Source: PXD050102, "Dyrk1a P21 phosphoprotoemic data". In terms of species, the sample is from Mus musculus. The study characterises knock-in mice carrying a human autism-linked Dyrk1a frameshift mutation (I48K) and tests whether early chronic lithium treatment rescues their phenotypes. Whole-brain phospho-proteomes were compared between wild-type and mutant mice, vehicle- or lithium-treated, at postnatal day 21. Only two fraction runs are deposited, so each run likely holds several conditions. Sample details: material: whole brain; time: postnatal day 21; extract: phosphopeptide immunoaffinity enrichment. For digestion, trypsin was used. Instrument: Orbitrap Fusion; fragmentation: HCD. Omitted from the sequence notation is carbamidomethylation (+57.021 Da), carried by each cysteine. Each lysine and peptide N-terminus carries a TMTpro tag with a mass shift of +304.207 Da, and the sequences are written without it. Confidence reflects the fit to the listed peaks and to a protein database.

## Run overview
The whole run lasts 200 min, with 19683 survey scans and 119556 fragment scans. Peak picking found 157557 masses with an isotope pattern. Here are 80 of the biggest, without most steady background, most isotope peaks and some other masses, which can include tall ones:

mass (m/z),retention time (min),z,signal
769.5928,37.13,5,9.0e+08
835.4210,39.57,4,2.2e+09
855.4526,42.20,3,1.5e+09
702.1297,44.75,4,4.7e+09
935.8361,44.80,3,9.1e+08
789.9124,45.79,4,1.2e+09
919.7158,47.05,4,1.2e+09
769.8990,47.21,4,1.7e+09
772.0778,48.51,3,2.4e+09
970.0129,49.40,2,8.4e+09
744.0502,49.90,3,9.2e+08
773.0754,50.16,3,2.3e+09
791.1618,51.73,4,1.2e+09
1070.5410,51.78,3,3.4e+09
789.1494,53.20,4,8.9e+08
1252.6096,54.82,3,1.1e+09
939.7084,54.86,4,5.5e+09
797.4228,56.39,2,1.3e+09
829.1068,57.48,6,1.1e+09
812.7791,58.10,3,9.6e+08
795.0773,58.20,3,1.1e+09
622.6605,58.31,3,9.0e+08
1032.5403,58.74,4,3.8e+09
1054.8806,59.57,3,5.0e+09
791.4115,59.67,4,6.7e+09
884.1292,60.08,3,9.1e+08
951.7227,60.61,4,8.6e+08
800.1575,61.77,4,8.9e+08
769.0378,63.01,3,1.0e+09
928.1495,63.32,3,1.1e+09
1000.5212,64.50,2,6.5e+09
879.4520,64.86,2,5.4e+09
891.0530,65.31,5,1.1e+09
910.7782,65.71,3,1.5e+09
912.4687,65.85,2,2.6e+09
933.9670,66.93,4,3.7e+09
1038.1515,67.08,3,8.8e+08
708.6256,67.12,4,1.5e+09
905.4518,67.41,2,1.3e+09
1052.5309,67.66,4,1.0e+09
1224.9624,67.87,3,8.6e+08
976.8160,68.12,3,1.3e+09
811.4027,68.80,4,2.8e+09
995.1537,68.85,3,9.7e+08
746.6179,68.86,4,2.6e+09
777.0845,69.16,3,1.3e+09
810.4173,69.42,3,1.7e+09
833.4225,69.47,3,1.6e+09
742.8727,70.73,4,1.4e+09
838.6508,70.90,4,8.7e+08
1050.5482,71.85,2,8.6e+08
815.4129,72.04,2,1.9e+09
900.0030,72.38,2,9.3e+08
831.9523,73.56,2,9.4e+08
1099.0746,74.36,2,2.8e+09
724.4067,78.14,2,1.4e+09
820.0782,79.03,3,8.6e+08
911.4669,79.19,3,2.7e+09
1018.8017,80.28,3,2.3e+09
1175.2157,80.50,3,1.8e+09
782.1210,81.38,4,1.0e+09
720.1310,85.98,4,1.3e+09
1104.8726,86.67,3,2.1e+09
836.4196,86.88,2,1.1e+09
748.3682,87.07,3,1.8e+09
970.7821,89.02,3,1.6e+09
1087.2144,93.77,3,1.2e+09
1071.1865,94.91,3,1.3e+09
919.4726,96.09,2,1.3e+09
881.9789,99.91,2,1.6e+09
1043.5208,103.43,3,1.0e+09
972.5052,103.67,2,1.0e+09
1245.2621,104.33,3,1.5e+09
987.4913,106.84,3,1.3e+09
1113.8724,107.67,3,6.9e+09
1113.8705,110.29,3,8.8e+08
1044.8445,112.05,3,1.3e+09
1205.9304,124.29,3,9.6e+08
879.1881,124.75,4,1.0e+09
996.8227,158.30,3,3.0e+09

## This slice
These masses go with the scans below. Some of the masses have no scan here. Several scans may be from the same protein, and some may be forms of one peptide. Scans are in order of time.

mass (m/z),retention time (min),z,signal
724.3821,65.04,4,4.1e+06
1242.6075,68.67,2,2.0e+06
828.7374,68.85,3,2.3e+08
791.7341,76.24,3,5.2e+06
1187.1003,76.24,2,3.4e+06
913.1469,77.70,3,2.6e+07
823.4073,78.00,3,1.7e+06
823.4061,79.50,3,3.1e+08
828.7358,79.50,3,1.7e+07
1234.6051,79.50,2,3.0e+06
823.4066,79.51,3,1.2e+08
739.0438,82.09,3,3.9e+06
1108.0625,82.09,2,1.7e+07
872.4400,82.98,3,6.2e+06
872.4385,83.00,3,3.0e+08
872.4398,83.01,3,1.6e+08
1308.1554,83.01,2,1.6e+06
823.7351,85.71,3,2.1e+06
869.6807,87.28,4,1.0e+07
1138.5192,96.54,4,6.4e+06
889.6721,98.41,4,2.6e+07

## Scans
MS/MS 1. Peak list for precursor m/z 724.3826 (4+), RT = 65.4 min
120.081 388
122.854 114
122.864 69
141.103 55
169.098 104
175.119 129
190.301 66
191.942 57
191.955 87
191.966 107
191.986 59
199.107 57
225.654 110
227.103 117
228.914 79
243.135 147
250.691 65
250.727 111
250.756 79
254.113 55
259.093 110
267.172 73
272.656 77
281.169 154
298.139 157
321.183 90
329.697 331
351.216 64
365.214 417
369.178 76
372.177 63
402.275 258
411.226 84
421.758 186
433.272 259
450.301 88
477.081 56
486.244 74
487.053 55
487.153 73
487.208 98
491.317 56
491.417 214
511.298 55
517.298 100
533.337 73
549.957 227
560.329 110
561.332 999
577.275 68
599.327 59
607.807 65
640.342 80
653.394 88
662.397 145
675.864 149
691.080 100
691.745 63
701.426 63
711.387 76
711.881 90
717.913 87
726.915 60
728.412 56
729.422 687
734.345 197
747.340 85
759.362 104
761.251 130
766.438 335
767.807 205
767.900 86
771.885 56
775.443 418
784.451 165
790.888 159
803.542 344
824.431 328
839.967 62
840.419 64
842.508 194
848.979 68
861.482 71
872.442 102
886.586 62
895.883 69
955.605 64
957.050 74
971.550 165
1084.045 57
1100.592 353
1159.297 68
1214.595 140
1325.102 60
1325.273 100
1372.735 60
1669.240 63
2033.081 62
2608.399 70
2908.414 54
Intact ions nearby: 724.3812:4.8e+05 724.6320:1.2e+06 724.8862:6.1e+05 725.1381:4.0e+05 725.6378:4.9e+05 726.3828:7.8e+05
Possible peptides:
1) QQPALEQFPEAAAHST[+79.9663]PVKR picked at isotope +1 | 0.60
2) QQPALEQ[+0.9840]FPEAAAHS[+79.9663]TPVKR | 0.35
Assigned peaks (top candidate):
F immonium 120.081
y1 175.119
PEA internal 298.139
PEAA internal 369.178
y4++ 402.275
PALE internal 411.226
b1 433.272
a2 533.337
y12+++ 549.957
b2 561.332
PEAAAH internal 577.275
y8++ 640.342
y10-H3PO4++ 662.397
y9++ 675.864
a4 701.426
y10++ 711.387
y11-H3PO4++ 726.915
b4 729.422
y12-H3PO4++ 775.443
y4 803.542
y12++ 824.431
b5 842.508
y13-H3PO4++ 848.979
y5-H3PO4 886.586
b6 971.550

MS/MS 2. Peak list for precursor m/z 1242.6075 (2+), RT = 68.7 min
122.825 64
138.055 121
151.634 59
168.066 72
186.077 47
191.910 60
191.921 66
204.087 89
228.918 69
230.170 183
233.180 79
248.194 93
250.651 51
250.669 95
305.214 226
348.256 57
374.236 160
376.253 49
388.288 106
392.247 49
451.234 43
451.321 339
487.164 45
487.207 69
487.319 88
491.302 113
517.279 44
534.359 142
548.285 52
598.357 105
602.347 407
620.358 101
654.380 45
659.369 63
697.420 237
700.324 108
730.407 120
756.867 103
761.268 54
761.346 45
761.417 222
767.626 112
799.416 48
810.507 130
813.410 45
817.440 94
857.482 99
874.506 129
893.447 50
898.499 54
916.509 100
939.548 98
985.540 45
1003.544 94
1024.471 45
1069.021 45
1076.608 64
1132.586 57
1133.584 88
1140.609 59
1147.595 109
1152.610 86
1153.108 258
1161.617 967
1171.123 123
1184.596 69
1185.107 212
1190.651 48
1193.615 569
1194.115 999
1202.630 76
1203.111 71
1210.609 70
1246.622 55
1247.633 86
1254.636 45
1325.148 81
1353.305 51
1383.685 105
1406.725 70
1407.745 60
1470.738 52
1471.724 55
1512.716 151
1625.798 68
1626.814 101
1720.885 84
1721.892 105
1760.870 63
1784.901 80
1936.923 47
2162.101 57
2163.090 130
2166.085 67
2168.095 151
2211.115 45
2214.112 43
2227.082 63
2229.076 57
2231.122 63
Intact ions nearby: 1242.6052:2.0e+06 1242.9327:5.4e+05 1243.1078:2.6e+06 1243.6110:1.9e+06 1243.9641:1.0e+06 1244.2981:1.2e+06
Possible peptides:
1) S[+79.9663]LDGASVSENHEIYM[+15.9949]K | 0.99
Assigned peaks:
intact tag 305.214
y1 451.321
b2-H3PO4 487.319
y2-CH4SO 534.359
y2 598.357
b3-H3PO4 602.347
b4-H3PO4 659.369
y3-CH4SO 697.420
b3 700.324
b5-H3PO4 730.407
b12-H3PO4++ 756.867
y3 761.417
y4-CH4SO 810.507
b13-H3PO4++ 813.410
b6-H3PO4 817.440
y4-NH3 857.482
y4 874.506
b7-H3PO4 916.509
y5-CH4SO 939.548
y5-H2O 985.540
y5 1003.544
y6-CH4SO 1076.608
b9-H3PO4 1132.586
y6 1140.609
y7-CH4SO 1190.651
precursor-H3PO4++ 1193.615
precursor-H3PO4++ M+1 1194.115
precursor-CH4SO++ 1210.609
b10-H3PO4 1246.622
y7 1254.636
y8 1383.685
y9-CH4SO 1406.725
y9 1470.738
b12-H3PO4 1512.716
b13-H3PO4 1625.798
b13-H3PO4 M+1 1626.814
y13-CH4SO 1720.885
y13-CH4SO M+1 1721.892
y13 1784.901

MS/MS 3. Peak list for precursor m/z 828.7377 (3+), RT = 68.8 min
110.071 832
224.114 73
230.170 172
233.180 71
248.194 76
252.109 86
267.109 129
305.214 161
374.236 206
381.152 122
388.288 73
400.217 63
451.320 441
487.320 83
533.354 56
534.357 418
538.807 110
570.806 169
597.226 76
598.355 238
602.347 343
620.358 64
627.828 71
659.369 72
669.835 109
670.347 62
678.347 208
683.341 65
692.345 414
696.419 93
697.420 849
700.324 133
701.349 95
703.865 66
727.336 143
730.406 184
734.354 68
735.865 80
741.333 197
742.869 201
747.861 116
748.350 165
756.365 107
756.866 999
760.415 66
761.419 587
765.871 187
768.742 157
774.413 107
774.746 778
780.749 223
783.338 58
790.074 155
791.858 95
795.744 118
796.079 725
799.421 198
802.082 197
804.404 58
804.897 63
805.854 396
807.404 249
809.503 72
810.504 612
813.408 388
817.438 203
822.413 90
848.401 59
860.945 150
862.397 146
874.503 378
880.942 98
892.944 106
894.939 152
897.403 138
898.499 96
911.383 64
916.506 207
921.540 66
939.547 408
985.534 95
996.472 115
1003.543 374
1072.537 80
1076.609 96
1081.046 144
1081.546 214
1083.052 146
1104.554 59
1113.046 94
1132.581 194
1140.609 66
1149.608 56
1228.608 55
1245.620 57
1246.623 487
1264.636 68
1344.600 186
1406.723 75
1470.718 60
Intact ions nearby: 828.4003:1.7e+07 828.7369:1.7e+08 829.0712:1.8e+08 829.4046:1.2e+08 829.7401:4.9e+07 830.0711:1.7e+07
Same neutral mass as scan 2, in a different charge state and at about the same time. Recurring here: scan 2's b3, y1, y2, y3, y4, y5, y6 and y9.
Possible peptides:
1) S[+79.9663]LDGASVSENHEIYM[+15.9949]K | 0.99
Assigned peaks:
H immonium 110.071
NH-CO internal 224.114
NH internal 252.109
HE internal 267.109
intact tag 305.214
ENH internal 381.152
y1 451.320
b2-H3PO4 487.320
y2-CH4SO 534.357
y6-CH4SO++ 538.807
y6++ 570.806
y2 598.355
b3-H3PO4 602.347
y7++ 627.828
b4-H3PO4 659.369
y8-H2O++ 683.341
y8++ 692.345
y3-CH4SO 697.420
b3 700.324
y9-CH4SO++ 703.865
b5-H3PO4 730.406
y9++ 735.865
b11++ 741.333
b12-H3PO4++ 756.866
y3 761.419
precursor-H3PO4+++ 796.079
b12++ 805.854
precursor-CH4SO+++ 807.404
y4-CH4SO 810.504
b13-H3PO4++ 813.408
b6-H3PO4 817.438
y13-CH4SO++ 860.945
b13++ 862.397
y4 874.503
y13++ 892.944
b14-H3PO4++ 894.939
b6-H2O 897.403
b7-H3PO4 916.506
y5-CH4SO 939.547
y5-H2O 985.534
b7-H2O 996.472
y5 1003.543
y6-CH4SO 1076.609
b9-H3PO4 1132.581
y6 1140.609
b10-H3PO4 1246.623
b10 1344.600
y9-CH4SO 1406.723
y9 1470.718

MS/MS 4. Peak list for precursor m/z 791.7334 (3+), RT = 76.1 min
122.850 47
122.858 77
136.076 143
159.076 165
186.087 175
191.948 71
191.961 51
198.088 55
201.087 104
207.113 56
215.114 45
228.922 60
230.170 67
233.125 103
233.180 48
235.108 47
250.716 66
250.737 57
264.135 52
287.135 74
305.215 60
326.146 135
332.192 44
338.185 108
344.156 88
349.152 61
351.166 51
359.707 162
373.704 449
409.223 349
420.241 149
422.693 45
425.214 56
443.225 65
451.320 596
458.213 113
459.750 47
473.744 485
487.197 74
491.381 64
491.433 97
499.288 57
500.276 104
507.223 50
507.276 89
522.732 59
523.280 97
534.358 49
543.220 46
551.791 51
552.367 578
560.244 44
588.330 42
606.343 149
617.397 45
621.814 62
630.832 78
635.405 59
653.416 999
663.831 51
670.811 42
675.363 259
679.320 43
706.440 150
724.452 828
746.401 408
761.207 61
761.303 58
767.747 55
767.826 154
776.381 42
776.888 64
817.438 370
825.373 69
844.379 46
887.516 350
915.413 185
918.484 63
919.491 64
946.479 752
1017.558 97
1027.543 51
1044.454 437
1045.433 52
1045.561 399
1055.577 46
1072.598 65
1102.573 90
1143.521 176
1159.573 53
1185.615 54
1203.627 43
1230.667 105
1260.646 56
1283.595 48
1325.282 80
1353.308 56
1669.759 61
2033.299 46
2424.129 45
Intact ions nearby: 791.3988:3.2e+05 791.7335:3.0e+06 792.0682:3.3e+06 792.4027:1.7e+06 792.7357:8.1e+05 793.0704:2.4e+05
Possible peptides:
1) DSVS[+79.9663]AAEVGTGQYATTK | 0.99
Assigned peaks:
Y immonium 136.076
GT internal 159.076
GQ internal 186.087
AE internal 201.087
YA-CO internal 207.113
YA internal 235.108
TGQ internal 287.135
intact tag 305.215
GTGQ internal 344.156
GQY internal 349.152
b1 420.241
y1 451.320
y6-H2O++ 499.288
b2 507.276
y2-H2O 534.358
y2 552.367
b3-H2O 588.330
b3 606.343
y3-H2O 635.405
y3 653.416
b4-H3PO4 675.363
y4-H2O 706.440
y4 724.452
b5-H3PO4 746.401
b6-H3PO4 817.438
b5 844.379
y5 887.516
b6 915.413
b7-H3PO4 946.479
b7 1044.454
y7-NH3 1055.577
y7 1072.598
b9-H3PO4 1102.573
b8 1143.521
b10-H3PO4 1203.627
y9 1230.667
b11-H3PO4 1260.646
b10-H2O 1283.595

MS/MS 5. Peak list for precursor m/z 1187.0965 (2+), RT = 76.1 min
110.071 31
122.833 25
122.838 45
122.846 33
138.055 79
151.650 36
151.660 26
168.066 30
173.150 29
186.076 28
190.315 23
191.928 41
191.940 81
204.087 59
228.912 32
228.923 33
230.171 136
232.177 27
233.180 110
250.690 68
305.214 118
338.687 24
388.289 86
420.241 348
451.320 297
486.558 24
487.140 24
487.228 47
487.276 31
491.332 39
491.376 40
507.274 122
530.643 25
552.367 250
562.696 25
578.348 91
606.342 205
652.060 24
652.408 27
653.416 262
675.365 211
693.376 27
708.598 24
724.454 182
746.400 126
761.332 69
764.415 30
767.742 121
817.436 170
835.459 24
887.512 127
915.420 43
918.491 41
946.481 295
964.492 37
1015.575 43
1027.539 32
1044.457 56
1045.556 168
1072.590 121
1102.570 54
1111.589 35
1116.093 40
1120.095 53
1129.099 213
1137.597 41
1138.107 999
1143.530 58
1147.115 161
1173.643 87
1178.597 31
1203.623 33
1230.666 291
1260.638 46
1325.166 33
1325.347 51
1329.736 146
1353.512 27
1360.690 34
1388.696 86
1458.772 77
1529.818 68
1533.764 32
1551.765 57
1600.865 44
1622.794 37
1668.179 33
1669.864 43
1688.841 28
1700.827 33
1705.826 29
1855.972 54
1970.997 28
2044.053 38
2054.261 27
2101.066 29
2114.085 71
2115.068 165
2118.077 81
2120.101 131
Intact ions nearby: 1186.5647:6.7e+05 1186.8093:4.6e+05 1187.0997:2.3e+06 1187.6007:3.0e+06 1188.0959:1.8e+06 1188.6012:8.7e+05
Same neutral mass as scan 4, at another charge and at about the same time. The peaks in common include scan 4's b8, y1, y2, y3, y4, y5, y7 and y9.
Possible peptides:
1) DSVS[+79.9663]AAEVGTGQYATTK | 0.99
Assigned peaks:
intact tag 305.214
b1 420.241
y1 451.320
b2 507.274
y2 552.367
a3 578.348
b3 606.342
y3 653.416
b4-H3PO4 675.365
y4 724.454
b5-H3PO4 746.400
b6-H3PO4 817.436
y5 887.512
b6 915.420
b7-H3PO4 946.481
y6 1015.575
b7 1044.457
b8-H3PO4 1045.556
y7 1072.590
b9-H3PO4 1102.570
precursor-H3PO4++ 1138.107
b8 1143.530
y8 1173.643
b10-H3PO4 1203.623
y9 1230.666
b11-H3PO4 1260.638
y10 1329.736
b12-H3PO4 1388.696
y11 1458.772
y12 1529.818
b13-H3PO4 1551.765
y13 1600.865
b14-H3PO4 1622.794
y14-H3PO4 1669.864
y16-H3PO4 1855.972

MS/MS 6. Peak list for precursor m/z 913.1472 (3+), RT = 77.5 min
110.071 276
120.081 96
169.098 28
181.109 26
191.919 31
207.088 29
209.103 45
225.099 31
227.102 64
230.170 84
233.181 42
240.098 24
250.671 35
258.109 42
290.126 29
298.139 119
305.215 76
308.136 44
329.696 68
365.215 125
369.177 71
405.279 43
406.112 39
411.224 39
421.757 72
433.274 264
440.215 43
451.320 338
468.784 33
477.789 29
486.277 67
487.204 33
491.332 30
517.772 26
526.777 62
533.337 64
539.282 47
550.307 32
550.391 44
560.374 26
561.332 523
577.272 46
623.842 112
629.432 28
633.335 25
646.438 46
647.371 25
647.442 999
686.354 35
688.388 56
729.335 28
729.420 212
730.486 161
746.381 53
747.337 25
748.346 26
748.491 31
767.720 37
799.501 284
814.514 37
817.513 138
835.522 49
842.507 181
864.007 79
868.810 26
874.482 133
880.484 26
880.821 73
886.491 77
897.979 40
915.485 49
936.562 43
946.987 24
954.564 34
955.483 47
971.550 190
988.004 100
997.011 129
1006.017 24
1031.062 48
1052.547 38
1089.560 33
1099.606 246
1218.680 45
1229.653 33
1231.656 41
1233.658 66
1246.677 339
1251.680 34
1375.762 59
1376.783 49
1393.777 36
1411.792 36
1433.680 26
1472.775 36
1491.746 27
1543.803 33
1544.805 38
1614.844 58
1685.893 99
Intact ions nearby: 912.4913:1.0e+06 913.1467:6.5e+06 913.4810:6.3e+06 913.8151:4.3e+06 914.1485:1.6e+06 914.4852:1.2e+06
Possible peptides:
1) QQPALEQFPEAAAHST[+79.9663]PVK | 0.70
2) QQPALEQFPEAAAHS[+79.9663]TPVK | 0.30
The peaks do not settle the modification site.
Assigned peaks (top candidate):
H immonium 110.071
F immonium 120.081
PA internal 169.098
AH-CO internal 181.109
HS-H2O internal 207.088
AH internal 209.103
HS internal 225.099
PE internal 227.102
EQ-H2O internal 240.098
EQ internal 258.109
PEA internal 298.139
intact tag 305.215
PEAA internal 369.177
a1 405.279
HST[+79.9663] internal 406.112
PALE internal 411.224
b1 433.274
PEAAA internal 440.215
y1 451.320
y6-H3PO4++ 477.789
y6-H2O++ 517.772
y6++ 526.777
a2 533.337
PALEQ internal 539.282
y2 550.391
b2 561.332
PEAAAH internal 577.272
y3-H2O 629.432
y9++ 633.335
y3 647.442
PALEQF internal 686.354
b4 729.420
y4-H3PO4 730.486
y11++ 746.381
a5 814.514
y5-H3PO4 817.513
b5 842.507
precursor-H3PO4+++ 880.484
precursor-H3PO4+++ M+1 880.821
y5 915.485
y6-H3PO4 954.564
b15++ 955.483
b6 971.550
b16-H3PO4++ 997.011
y6 1052.547
b7 1099.606
a8 1218.680
b8-NH3 1229.653
b8 1246.677
y11-H3PO4 1393.777
b10 1472.775
y11 1491.746
b11 1543.803
b11 M+1 1544.805
b12 1614.844
b13 1685.893

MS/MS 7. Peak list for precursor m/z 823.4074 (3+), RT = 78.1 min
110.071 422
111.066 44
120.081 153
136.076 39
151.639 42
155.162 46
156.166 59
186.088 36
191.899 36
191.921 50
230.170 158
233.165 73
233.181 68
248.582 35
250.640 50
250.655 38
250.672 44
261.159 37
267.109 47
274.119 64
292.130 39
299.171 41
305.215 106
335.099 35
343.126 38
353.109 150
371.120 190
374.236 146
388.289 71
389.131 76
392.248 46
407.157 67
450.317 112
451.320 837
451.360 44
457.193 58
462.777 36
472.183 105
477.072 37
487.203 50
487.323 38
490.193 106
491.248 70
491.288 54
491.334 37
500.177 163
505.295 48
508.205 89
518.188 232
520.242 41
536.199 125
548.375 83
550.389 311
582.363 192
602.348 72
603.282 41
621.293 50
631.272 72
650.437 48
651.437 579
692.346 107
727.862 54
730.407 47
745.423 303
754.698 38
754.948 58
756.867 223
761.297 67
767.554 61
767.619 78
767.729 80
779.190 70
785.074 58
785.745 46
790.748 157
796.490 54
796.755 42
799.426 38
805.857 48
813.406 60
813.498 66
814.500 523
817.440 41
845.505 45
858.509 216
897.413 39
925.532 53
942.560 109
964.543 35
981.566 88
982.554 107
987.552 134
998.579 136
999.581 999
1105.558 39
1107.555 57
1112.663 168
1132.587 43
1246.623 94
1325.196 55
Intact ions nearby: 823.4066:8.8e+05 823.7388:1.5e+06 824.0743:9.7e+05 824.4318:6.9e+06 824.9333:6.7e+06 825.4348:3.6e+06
Against scan 3, the neutral mass is about 15.99 Da lighter. Recurring here: scan 3's b12++ and y1. Shifted by that mass, divided by the ion's charge: scan 3's y2 to 582.363, y3 to 745.423, y4 to 858.509, y5 to 987.552, y9++ to 727.862.
Possible peptides:
1) S[+79.9663]LDGASVSENHEIYMK | 0.95
Assigned peaks:
H immonium 110.071
Y immonium 136.076
intact tag 305.215
y1 451.320
b2-H3PO4 487.323
y2 582.363
b3-H3PO4 602.348
b11-H3PO4++ 692.346
y9++ 727.862
b5-H3PO4 730.407
y3 745.423
b12-H3PO4++ 756.867
precursor-H3PO4+++ 790.748
b12++ 805.857
b13-H3PO4++ 813.406
b6-H3PO4 817.440
y4 858.509
b6-H2O 897.413
y5 987.552
b9-H3PO4 1132.587
b10-H3PO4 1246.623

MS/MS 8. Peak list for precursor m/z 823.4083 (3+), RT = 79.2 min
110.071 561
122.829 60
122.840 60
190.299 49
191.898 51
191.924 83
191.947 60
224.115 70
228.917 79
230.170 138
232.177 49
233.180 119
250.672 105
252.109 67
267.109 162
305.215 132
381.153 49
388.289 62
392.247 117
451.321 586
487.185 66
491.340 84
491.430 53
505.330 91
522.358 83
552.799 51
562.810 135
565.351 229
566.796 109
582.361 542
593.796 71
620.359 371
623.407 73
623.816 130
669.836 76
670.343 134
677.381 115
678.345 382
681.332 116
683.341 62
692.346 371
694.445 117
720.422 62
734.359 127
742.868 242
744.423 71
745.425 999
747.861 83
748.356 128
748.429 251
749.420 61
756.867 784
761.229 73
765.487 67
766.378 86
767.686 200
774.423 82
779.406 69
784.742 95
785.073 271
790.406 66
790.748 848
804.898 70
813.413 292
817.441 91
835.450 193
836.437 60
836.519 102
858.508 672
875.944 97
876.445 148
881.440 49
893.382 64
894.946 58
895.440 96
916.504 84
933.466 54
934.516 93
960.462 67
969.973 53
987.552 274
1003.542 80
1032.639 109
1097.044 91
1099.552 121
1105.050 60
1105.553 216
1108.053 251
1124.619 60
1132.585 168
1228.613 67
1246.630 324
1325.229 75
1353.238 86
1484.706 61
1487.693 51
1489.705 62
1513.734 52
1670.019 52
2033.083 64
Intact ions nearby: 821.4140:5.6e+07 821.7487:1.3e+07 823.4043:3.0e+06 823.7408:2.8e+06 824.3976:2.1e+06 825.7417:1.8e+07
The same precursor as scan 7. A modification may sit on another residue here, which would move the fragments between the two sites. Shared peaks include scan 7's y1, y2, y3, y4 and y5.
Possible peptides:
1) SLDGASVS[+79.9663]ENHEIYMK | 0.98
Assigned peaks:
H immonium 110.071
NH-CO internal 224.115
NH internal 252.109
HE internal 267.109
intact tag 305.215
ENH internal 381.153
b1 392.247
y1 451.321
b2 505.330
y6++ 562.810
y2 582.361
b3 620.359
b4 677.381
b11-H3PO4++ 692.346
y3 745.425
b12-H3PO4++ 756.867
precursor-H3PO4+++ 790.748
b13-H3PO4++ 813.413
b6-H2O 817.441
b6 835.450
y4 858.508
y13-H3PO4++ 875.944
y13-H3PO4++ M+1 876.445
b14-H3PO4++ 894.946
b14-H3PO4++ M+1 895.440
b7-H2O 916.504
b7 934.516
b15-H3PO4++ 960.462
y5 987.552
b8-H3PO4 1003.542
y6 1124.619
b9-H3PO4 1132.585
b10-H3PO4 1246.630

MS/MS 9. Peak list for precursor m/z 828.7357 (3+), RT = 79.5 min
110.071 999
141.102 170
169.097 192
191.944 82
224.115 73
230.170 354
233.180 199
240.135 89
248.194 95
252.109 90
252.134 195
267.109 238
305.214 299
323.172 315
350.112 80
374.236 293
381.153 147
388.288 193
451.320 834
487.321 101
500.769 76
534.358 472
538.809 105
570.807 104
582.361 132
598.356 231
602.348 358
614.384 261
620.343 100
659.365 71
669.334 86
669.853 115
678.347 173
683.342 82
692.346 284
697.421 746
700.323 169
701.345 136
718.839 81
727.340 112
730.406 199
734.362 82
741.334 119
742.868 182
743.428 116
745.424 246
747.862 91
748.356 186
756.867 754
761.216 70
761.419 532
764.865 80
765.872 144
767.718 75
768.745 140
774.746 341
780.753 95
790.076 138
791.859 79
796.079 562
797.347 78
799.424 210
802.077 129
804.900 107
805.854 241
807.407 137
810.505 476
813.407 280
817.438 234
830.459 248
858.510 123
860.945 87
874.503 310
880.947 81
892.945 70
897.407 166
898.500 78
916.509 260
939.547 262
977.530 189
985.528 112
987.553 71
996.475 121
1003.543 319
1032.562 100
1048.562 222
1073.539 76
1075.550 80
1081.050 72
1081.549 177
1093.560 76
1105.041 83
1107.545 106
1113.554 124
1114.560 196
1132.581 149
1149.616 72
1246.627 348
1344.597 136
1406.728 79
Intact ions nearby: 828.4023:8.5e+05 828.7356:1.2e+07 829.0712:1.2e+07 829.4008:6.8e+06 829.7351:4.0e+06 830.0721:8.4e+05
Same precursor as scan 3, but 11 min later. Recurring here: that scan's y1, y2, y3, y4, y5, y6++, y8++ and y13++.
Possible peptides:
1) S[+79.9663]LDGASVSENHEIYM[+15.9949]K | 0.99
Assigned peaks:
H immonium 110.071
NH-CO internal 224.115
NH internal 252.109
HE internal 267.109
intact tag 305.214
ENH internal 381.153
y1 451.320
b2-H3PO4 487.321
y2-CH4SO 534.358
y6-CH4SO++ 538.809
y6++ 570.807
y2 598.356
b3-H3PO4 602.348
b4-H3PO4 659.365
y8-H2O++ 683.342
y8++ 692.346
y3-CH4SO 697.421
b3 700.323
b5-H3PO4 730.406
b11++ 741.334
b12-H3PO4++ 756.867
y3 761.419
precursor-H3PO4+++ 796.079
b12-NH3++ 797.347
b12++ 805.854
precursor-CH4SO+++ 807.407
y4-CH4SO 810.505
b13-H3PO4++ 813.407
b6-H3PO4 817.438
y13-CH4SO++ 860.945
y4 874.503
y13++ 892.945
b6-H2O 897.407
b7-H3PO4 916.509
y5-CH4SO 939.547
y5-H2O 985.528
b7-H2O 996.475
y5 1003.543
b9-H3PO4 1132.581
b10-H3PO4 1246.627
b10 1344.597
y9-CH4SO 1406.728

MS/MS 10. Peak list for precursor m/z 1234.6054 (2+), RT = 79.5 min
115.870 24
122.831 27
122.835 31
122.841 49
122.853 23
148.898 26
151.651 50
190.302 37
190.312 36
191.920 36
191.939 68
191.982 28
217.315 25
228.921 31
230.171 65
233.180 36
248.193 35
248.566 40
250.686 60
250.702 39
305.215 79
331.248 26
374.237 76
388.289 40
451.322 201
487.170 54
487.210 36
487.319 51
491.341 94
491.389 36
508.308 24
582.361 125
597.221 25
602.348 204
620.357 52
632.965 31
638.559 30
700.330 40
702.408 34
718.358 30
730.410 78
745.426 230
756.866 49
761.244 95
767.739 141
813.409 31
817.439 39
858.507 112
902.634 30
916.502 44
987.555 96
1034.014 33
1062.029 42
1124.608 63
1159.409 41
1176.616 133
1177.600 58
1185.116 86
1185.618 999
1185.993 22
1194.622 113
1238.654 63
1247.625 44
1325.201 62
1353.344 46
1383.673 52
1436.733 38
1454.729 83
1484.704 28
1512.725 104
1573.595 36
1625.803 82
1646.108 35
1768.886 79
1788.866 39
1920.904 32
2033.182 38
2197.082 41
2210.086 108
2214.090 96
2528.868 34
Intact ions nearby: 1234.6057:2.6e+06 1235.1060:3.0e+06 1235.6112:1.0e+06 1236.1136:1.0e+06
The same neutral mass as scan 7, in a different charge state. Recurring here: that scan's y1, y2, y3, y4 and y5.
Possible peptides:
1) S[+79.9663]LDGASVSENHEIYMK | 0.99
Assigned peaks:
intact tag 305.215
y1 451.322
b2-H3PO4 487.319
y2 582.361
b3-H3PO4 602.348
b3 700.330
b5-H3PO4 730.410
y3 745.426
b12-H3PO4++ 756.866
b13-H3PO4++ 813.409
b6-H3PO4 817.439
y4 858.507
b7-H3PO4 916.502
y5 987.555
y6 1124.608
precursor-H3PO4++ 1185.618
y7 1238.654
b11-H3PO4 1383.673
y9-H2O 1436.733
y9 1454.729
b12-H3PO4 1512.725
b13-H3PO4 1625.803
y13 1768.886
b14-H3PO4 1788.866

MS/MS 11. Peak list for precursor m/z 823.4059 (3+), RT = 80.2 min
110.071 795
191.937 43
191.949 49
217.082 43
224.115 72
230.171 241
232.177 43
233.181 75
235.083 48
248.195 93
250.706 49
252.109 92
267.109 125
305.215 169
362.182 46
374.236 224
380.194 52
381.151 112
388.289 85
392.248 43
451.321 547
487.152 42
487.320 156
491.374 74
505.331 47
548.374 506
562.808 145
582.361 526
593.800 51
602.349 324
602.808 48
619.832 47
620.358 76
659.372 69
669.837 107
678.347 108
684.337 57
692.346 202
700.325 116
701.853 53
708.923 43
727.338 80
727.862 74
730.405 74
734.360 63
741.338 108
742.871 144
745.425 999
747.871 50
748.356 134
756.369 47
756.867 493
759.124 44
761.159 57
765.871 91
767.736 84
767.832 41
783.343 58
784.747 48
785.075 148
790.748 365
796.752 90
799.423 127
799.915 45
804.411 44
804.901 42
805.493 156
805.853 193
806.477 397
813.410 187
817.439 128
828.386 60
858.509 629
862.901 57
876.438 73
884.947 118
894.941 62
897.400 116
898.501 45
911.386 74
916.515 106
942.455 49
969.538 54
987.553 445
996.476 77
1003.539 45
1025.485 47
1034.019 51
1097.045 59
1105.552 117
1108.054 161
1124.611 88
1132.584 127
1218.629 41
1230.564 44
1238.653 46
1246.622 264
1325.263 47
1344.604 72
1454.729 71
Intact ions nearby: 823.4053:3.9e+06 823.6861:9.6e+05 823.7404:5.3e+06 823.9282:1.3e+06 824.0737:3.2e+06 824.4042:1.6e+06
The same neutral mass as scan 10, at another charge. The peaks in common include scan 10's y1, y2, y3, y4, y5, y6, y7 and y9.
Possible peptides:
1) S[+79.9663]LDGASVSENHEIYMK | 0.99
Assigned peaks:
H immonium 110.071
SE internal 217.082
NH-CO internal 224.115
NH internal 252.109
HE internal 267.109
intact tag 305.215
HEI-H2O internal 362.182
HEI internal 380.194
ENH internal 381.151
y1 451.321
b2-H3PO4 487.320
y6++ 562.808
y2 582.361
b3-H3PO4 602.349
y7++ 619.832
b4-H3PO4 659.372
b11-H3PO4++ 692.346
b3 700.325
y9++ 727.862
b5-H3PO4 730.405
b11++ 741.338
y3 745.425
b12-H3PO4++ 756.867
precursor-H3PO4+++ 790.748
b12++ 805.853
b13-H3PO4++ 813.410
b6-H3PO4 817.439
b5 828.386
y4 858.509
y13-NH3++ 876.438
y13++ 884.947
b14-H3PO4++ 894.941
b6-H2O 897.400
b7-H3PO4 916.515
y14++ 942.455
y5-H2O 969.538
y5 987.553
b7-H2O 996.476
b8-H3PO4 1003.539
y6 1124.611
b9-H3PO4 1132.584
b9 1230.564
y7 1238.653
b10-H3PO4 1246.622
b10 1344.604
y9 1454.729

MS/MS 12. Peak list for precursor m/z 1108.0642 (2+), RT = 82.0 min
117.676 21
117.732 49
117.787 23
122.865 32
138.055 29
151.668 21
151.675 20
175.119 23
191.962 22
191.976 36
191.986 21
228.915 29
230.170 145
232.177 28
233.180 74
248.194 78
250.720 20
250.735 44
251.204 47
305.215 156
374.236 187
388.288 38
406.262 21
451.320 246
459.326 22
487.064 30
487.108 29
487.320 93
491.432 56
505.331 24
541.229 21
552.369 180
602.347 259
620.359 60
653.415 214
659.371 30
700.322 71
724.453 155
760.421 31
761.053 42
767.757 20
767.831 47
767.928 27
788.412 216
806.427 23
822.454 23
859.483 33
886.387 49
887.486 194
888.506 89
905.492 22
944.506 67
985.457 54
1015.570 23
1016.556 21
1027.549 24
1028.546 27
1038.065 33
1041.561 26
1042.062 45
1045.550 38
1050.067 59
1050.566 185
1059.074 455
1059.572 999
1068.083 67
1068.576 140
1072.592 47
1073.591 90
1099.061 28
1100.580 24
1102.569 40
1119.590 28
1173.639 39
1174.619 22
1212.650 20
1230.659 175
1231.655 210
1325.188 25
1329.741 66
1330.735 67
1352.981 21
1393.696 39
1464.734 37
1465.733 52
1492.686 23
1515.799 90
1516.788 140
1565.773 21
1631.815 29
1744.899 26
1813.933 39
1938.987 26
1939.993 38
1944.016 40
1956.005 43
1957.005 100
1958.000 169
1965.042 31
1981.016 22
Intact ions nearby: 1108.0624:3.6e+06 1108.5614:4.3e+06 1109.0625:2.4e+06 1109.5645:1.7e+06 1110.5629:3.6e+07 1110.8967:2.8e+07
Possible peptides:
1) S[+79.9663]LDGEVGTGQYATTK | 0.99
Assigned peaks:
intact tag 305.215
y1 451.320
b2-H3PO4 487.320
y2 552.369
b3-H3PO4 602.347
y3 653.415
b4-H3PO4 659.371
b3 700.322
y4 724.453
b5-H3PO4 788.412
b5 886.387
b6-H3PO4 887.486
b7-H3PO4 944.506
b6 985.457
y6 1015.570
b8-H3PO4 1045.550
precursor-H3PO4++ 1059.074
precursor-H3PO4++ M+1 1059.572
y7 1072.592
precursor-H2O++ 1099.061
b9-H3PO4 1102.569
y8 1173.639
y9-H2O 1212.650
y9 1230.659
y9 M+1 1231.655
y10 1329.741
y10 M+1 1330.735
b11-H3PO4 1393.696
b12-H3PO4 1464.734
b12-H3PO4 M+1 1465.733
y12 1515.799
b13-H3PO4 1565.773

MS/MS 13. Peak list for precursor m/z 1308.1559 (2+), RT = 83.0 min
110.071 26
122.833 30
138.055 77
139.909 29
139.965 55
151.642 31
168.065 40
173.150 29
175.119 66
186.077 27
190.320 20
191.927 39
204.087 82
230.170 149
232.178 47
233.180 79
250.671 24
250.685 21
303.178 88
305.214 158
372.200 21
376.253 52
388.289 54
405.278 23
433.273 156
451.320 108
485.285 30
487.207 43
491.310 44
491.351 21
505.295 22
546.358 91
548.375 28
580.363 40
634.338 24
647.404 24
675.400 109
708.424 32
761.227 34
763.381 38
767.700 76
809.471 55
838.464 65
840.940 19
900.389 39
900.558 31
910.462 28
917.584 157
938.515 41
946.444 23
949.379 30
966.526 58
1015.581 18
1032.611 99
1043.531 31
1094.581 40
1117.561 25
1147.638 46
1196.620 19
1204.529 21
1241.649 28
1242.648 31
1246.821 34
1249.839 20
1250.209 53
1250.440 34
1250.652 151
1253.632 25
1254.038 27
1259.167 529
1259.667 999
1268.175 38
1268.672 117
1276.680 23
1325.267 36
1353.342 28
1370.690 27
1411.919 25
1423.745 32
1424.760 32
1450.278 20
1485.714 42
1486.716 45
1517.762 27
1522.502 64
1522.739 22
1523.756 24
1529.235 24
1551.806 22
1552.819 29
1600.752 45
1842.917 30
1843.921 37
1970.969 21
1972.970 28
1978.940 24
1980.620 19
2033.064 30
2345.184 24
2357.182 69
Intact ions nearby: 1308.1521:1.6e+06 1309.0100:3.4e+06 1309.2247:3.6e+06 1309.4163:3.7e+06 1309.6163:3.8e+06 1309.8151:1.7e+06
Possible peptides:
1) QLEYQQFEDDKLS[+79.9663]QR | 0.99
Assigned peaks:
y1 175.119
y2 303.178
intact tag 305.214
y3-H3PO4 372.200
a1 405.278
b1 433.273
y4-H3PO4 485.285
b2 546.358
a3 647.404
b3 675.400
b4 838.464
y5-H3PO4 917.584
b5 966.526
y6-H3PO4 1032.611
b6 1094.581
y7-H3PO4 1147.638
b7 1241.649
b7 M+1 1242.648
precursor-H3PO4++ 1259.167
precursor-H3PO4++ M+1 1259.667
y8-H3PO4 1276.680
b8 1370.690
y9-H3PO4 1423.745
y9-H3PO4 M+1 1424.760
b9 1485.714
b9 M+1 1486.716
y10-H3PO4 1551.806
y10-H3PO4 M+1 1552.819
b10 1600.752
y12-H3PO4 1842.917
y12-H3PO4 M+1 1843.921
b11 2033.064

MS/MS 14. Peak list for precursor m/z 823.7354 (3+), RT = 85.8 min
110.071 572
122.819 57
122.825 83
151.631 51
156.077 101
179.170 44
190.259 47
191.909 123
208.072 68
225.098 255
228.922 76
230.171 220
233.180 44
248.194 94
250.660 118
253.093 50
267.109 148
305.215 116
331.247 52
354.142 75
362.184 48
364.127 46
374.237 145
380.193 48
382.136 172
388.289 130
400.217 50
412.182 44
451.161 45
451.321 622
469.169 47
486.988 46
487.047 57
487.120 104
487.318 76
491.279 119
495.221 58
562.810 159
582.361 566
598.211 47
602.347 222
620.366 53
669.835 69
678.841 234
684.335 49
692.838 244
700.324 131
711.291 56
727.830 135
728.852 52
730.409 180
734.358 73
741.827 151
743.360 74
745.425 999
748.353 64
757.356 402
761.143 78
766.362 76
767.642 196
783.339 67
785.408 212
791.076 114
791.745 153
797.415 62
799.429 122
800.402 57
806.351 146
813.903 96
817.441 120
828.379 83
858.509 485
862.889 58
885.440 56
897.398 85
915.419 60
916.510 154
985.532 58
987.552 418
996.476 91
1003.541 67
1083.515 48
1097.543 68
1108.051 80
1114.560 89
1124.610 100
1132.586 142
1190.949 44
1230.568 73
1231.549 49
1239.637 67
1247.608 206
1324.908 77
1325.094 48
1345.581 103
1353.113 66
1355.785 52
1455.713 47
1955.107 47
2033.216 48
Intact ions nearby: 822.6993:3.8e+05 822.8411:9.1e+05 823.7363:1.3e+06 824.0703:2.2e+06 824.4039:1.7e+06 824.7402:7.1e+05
Against scan 8, this peptide measures about 0.98 Da heavier. The peaks in common include scan 8's y1, y2, y3, y4, y5, y6 and y6++.
Possible peptides:
1) S[+79.9663]LDGASVSEN[+0.9840]HEIYMK | 0.90
Assigned peaks:
H immonium 110.071
N[+0.9840]H-CO internal 225.098
N[+0.9840]H internal 253.093
HE internal 267.109
intact tag 305.215
HEI-H2O internal 362.184
EN[+0.9840]H-H2O internal 364.127
HEI internal 380.193
EN[+0.9840]H internal 382.136
y1 451.321
SEN[+0.9840]H internal 469.169
b2-H3PO4 487.318
N[+0.9840]HEI internal 495.221
y6++ 562.810
y2 582.361
b3-H3PO4 602.347
b11-H3PO4++ 692.838
b3 700.324
b5-H3PO4 730.409
b11++ 741.827
y3 745.425
precursor-H3PO4+++ 791.076
b12++ 806.351
b13-H3PO4++ 813.903
b6-H3PO4 817.441
b5 828.379
y4 858.509
b13++ 862.889
y13++ 885.440
b6-H2O 897.398
b6 915.419
b7-H3PO4 916.510
y5 987.552
b7-H2O 996.476
b8-H3PO4 1003.541
b8-H2O 1083.515
y6 1124.610
b9-H3PO4 1132.586
b9 1230.568
y7 1239.637
b10-H3PO4 1247.608
b10 1345.581
y9 1455.713

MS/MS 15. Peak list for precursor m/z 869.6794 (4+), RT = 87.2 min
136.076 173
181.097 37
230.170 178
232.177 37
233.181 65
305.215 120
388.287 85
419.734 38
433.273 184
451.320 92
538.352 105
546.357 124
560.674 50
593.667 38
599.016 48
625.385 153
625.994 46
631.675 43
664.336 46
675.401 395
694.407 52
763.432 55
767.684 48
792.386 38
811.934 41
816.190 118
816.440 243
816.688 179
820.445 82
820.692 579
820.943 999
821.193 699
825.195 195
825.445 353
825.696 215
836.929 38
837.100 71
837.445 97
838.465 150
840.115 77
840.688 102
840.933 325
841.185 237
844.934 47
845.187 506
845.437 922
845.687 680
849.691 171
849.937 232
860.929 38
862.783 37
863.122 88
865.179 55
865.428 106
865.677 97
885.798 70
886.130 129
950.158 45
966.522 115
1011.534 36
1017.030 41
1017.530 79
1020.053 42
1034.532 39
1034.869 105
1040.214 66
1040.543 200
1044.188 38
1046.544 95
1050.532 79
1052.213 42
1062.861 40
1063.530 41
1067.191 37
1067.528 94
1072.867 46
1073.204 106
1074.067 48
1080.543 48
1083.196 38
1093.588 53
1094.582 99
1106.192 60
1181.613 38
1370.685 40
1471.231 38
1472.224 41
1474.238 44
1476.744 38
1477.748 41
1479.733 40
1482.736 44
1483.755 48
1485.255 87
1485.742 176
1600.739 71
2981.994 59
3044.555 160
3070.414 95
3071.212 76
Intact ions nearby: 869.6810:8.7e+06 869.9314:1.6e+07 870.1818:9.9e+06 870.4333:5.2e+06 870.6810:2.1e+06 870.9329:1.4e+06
Relative to scan 13, this peptide measures about 860.39 Da heavier. Recurring here: that scan's b1, b2, b3, b4, b5, b6, b8 and b10.
Possible peptides:
1) QLEYQQFEDDKLSQRS[+79.9663]S[+79.9663]SSK | 0.55
2) QLEYQQFEDDKLS[+79.9663]QRSS[+79.9663]SSK | 0.35
3) QLEYQQFEDDKLS[+79.9663]QRS[+79.9663]SSSK | 0.05
The peaks do not settle the modification site.
Assigned peaks (top candidate):
Y immonium 136.076
intact tag 305.215
b1 433.273
y1 451.320
y2 538.352
b2 546.357
y3 625.385
y10+++ 625.994
y11+++ 664.336
b3 675.401
y4-H3PO4 694.407
y4 792.386
b4 838.465
precursor-H3PO4++++ 845.187
precursor-H3PO4++++ M+1 845.437
precursor-H3PO4++++ M+2 845.687
precursor-H2O++++ 865.179
precursor-NH3++++ 865.428
precursor-NH3++++ M+1 865.677
b5 966.522
b11++ 1017.030
b11++ M+1 1017.530
b6 1094.582
b8 1370.685
b10 1600.739

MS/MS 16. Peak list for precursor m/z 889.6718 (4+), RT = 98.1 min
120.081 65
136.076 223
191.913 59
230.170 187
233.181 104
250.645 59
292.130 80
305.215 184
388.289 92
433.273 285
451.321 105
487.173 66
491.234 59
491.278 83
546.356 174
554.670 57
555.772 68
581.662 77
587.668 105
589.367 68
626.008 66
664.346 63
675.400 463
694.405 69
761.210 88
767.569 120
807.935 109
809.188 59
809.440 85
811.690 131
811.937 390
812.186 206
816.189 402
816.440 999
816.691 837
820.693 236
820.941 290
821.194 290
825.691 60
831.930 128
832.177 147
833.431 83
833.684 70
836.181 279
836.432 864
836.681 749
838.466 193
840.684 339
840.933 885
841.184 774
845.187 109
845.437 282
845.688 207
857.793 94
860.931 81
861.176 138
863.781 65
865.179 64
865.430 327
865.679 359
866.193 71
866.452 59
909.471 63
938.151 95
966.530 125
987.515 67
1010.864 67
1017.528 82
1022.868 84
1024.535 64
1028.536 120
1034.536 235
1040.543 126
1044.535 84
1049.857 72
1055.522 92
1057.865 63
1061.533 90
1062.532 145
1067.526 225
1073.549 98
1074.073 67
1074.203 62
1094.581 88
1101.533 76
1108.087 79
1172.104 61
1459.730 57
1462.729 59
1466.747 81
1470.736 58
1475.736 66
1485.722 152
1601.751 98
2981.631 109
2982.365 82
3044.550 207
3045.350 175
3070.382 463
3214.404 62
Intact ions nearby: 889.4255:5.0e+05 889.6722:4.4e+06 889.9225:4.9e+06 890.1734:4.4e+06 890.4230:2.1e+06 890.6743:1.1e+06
Possible peptides:
1) QLEYQQFEDDKLS[+79.9663]QRS[+79.9663]SSS[+79.9663]K | 0.40
2) QLEYQQFEDDKLS[+79.9663]QRS[+79.9663]S[+79.9663]SSK | 0.30
3) QLEYQQFEDDKLS[+79.9663]QRS[+79.9663]SS[+79.9663]SK | 0.15
4) something unlisted | 0.15
The peaks do not settle the modification site.
Assigned peaks (top candidate):
F immonium 120.081
Y immonium 136.076
intact tag 305.215
b1 433.273
y1 451.321
b2 546.356
b3 675.400
y4-H3PO4 694.405
b4 838.466
precursor-H3PO4++++ 865.179
b5 966.530
b6 1094.581
b13-H3PO4++ 1108.087
b14-H3PO4++ 1172.104
b9 1485.722

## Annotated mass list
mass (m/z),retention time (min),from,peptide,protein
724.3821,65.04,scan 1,QQPALEQFPEAAAHST[+79.9663]PVKR picked at isotope +1 (modification uncertain),Epb41l3
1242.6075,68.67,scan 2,S[+79.9663]LDGASVSENHEIYM[+15.9949]K,Epb41l3
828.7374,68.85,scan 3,S[+79.9663]LDGASVSENHEIYM[+15.9949]K,Epb41l3
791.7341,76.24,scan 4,DSVS[+79.9663]AAEVGTGQYATTK,Epb41l3
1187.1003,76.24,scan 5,DSVS[+79.9663]AAEVGTGQYATTK,Epb41l3
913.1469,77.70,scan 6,QQPALEQFPEAAAHST[+79.9663]PVK (site uncertain),Epb41l3
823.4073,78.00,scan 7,S[+79.9663]LDGASVSENHEIYMK,Epb41l3
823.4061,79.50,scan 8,SLDGASVS[+79.9663]ENHEIYMK,Epb41l3
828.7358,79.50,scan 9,S[+79.9663]LDGASVSENHEIYM[+15.9949]K,Epb41l3
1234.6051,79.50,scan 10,S[+79.9663]LDGASVSENHEIYMK,Epb41l3
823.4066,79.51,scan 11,S[+79.9663]LDGASVSENHEIYMK,Epb41l3
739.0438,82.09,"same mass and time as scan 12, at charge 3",S[+79.9663]LDGEVGTGQYATTK,a variant or close relative of Epb41l3
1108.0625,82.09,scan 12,S[+79.9663]LDGEVGTGQYATTK,a variant or close relative of Epb41l3
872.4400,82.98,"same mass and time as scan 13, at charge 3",QLEYQQFEDDKLS[+79.9663]QR,Epb41l3
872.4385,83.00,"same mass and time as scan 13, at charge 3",QLEYQQFEDDKLS[+79.9663]QR,Epb41l3
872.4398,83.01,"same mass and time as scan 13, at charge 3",QLEYQQFEDDKLS[+79.9663]QR,Epb41l3
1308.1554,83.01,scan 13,QLEYQQFEDDKLS[+79.9663]QR,Epb41l3
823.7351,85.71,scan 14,S[+79.9663]LDGASVSEN[+0.9840]HEIYMK,Epb41l3
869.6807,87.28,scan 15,QLEYQQFEDDKLSQRS[+79.9663]S[+79.9663]SSK (site uncertain),Epb41l3
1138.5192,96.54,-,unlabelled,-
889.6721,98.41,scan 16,QLEYQQFEDDKLS[+79.9663]QRS[+79.9663]SSS[+79.9663]K (site uncertain),Epb41l3

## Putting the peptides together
- Scans 1, 2, 3, 4, 5, 6, 7, 8, 9, 10, 11, 12, 13, 14, 15 and 16: 7 peptides of Band 4.1-like protein 3 (Epb41l3, Q9WV92) or of its close relatives.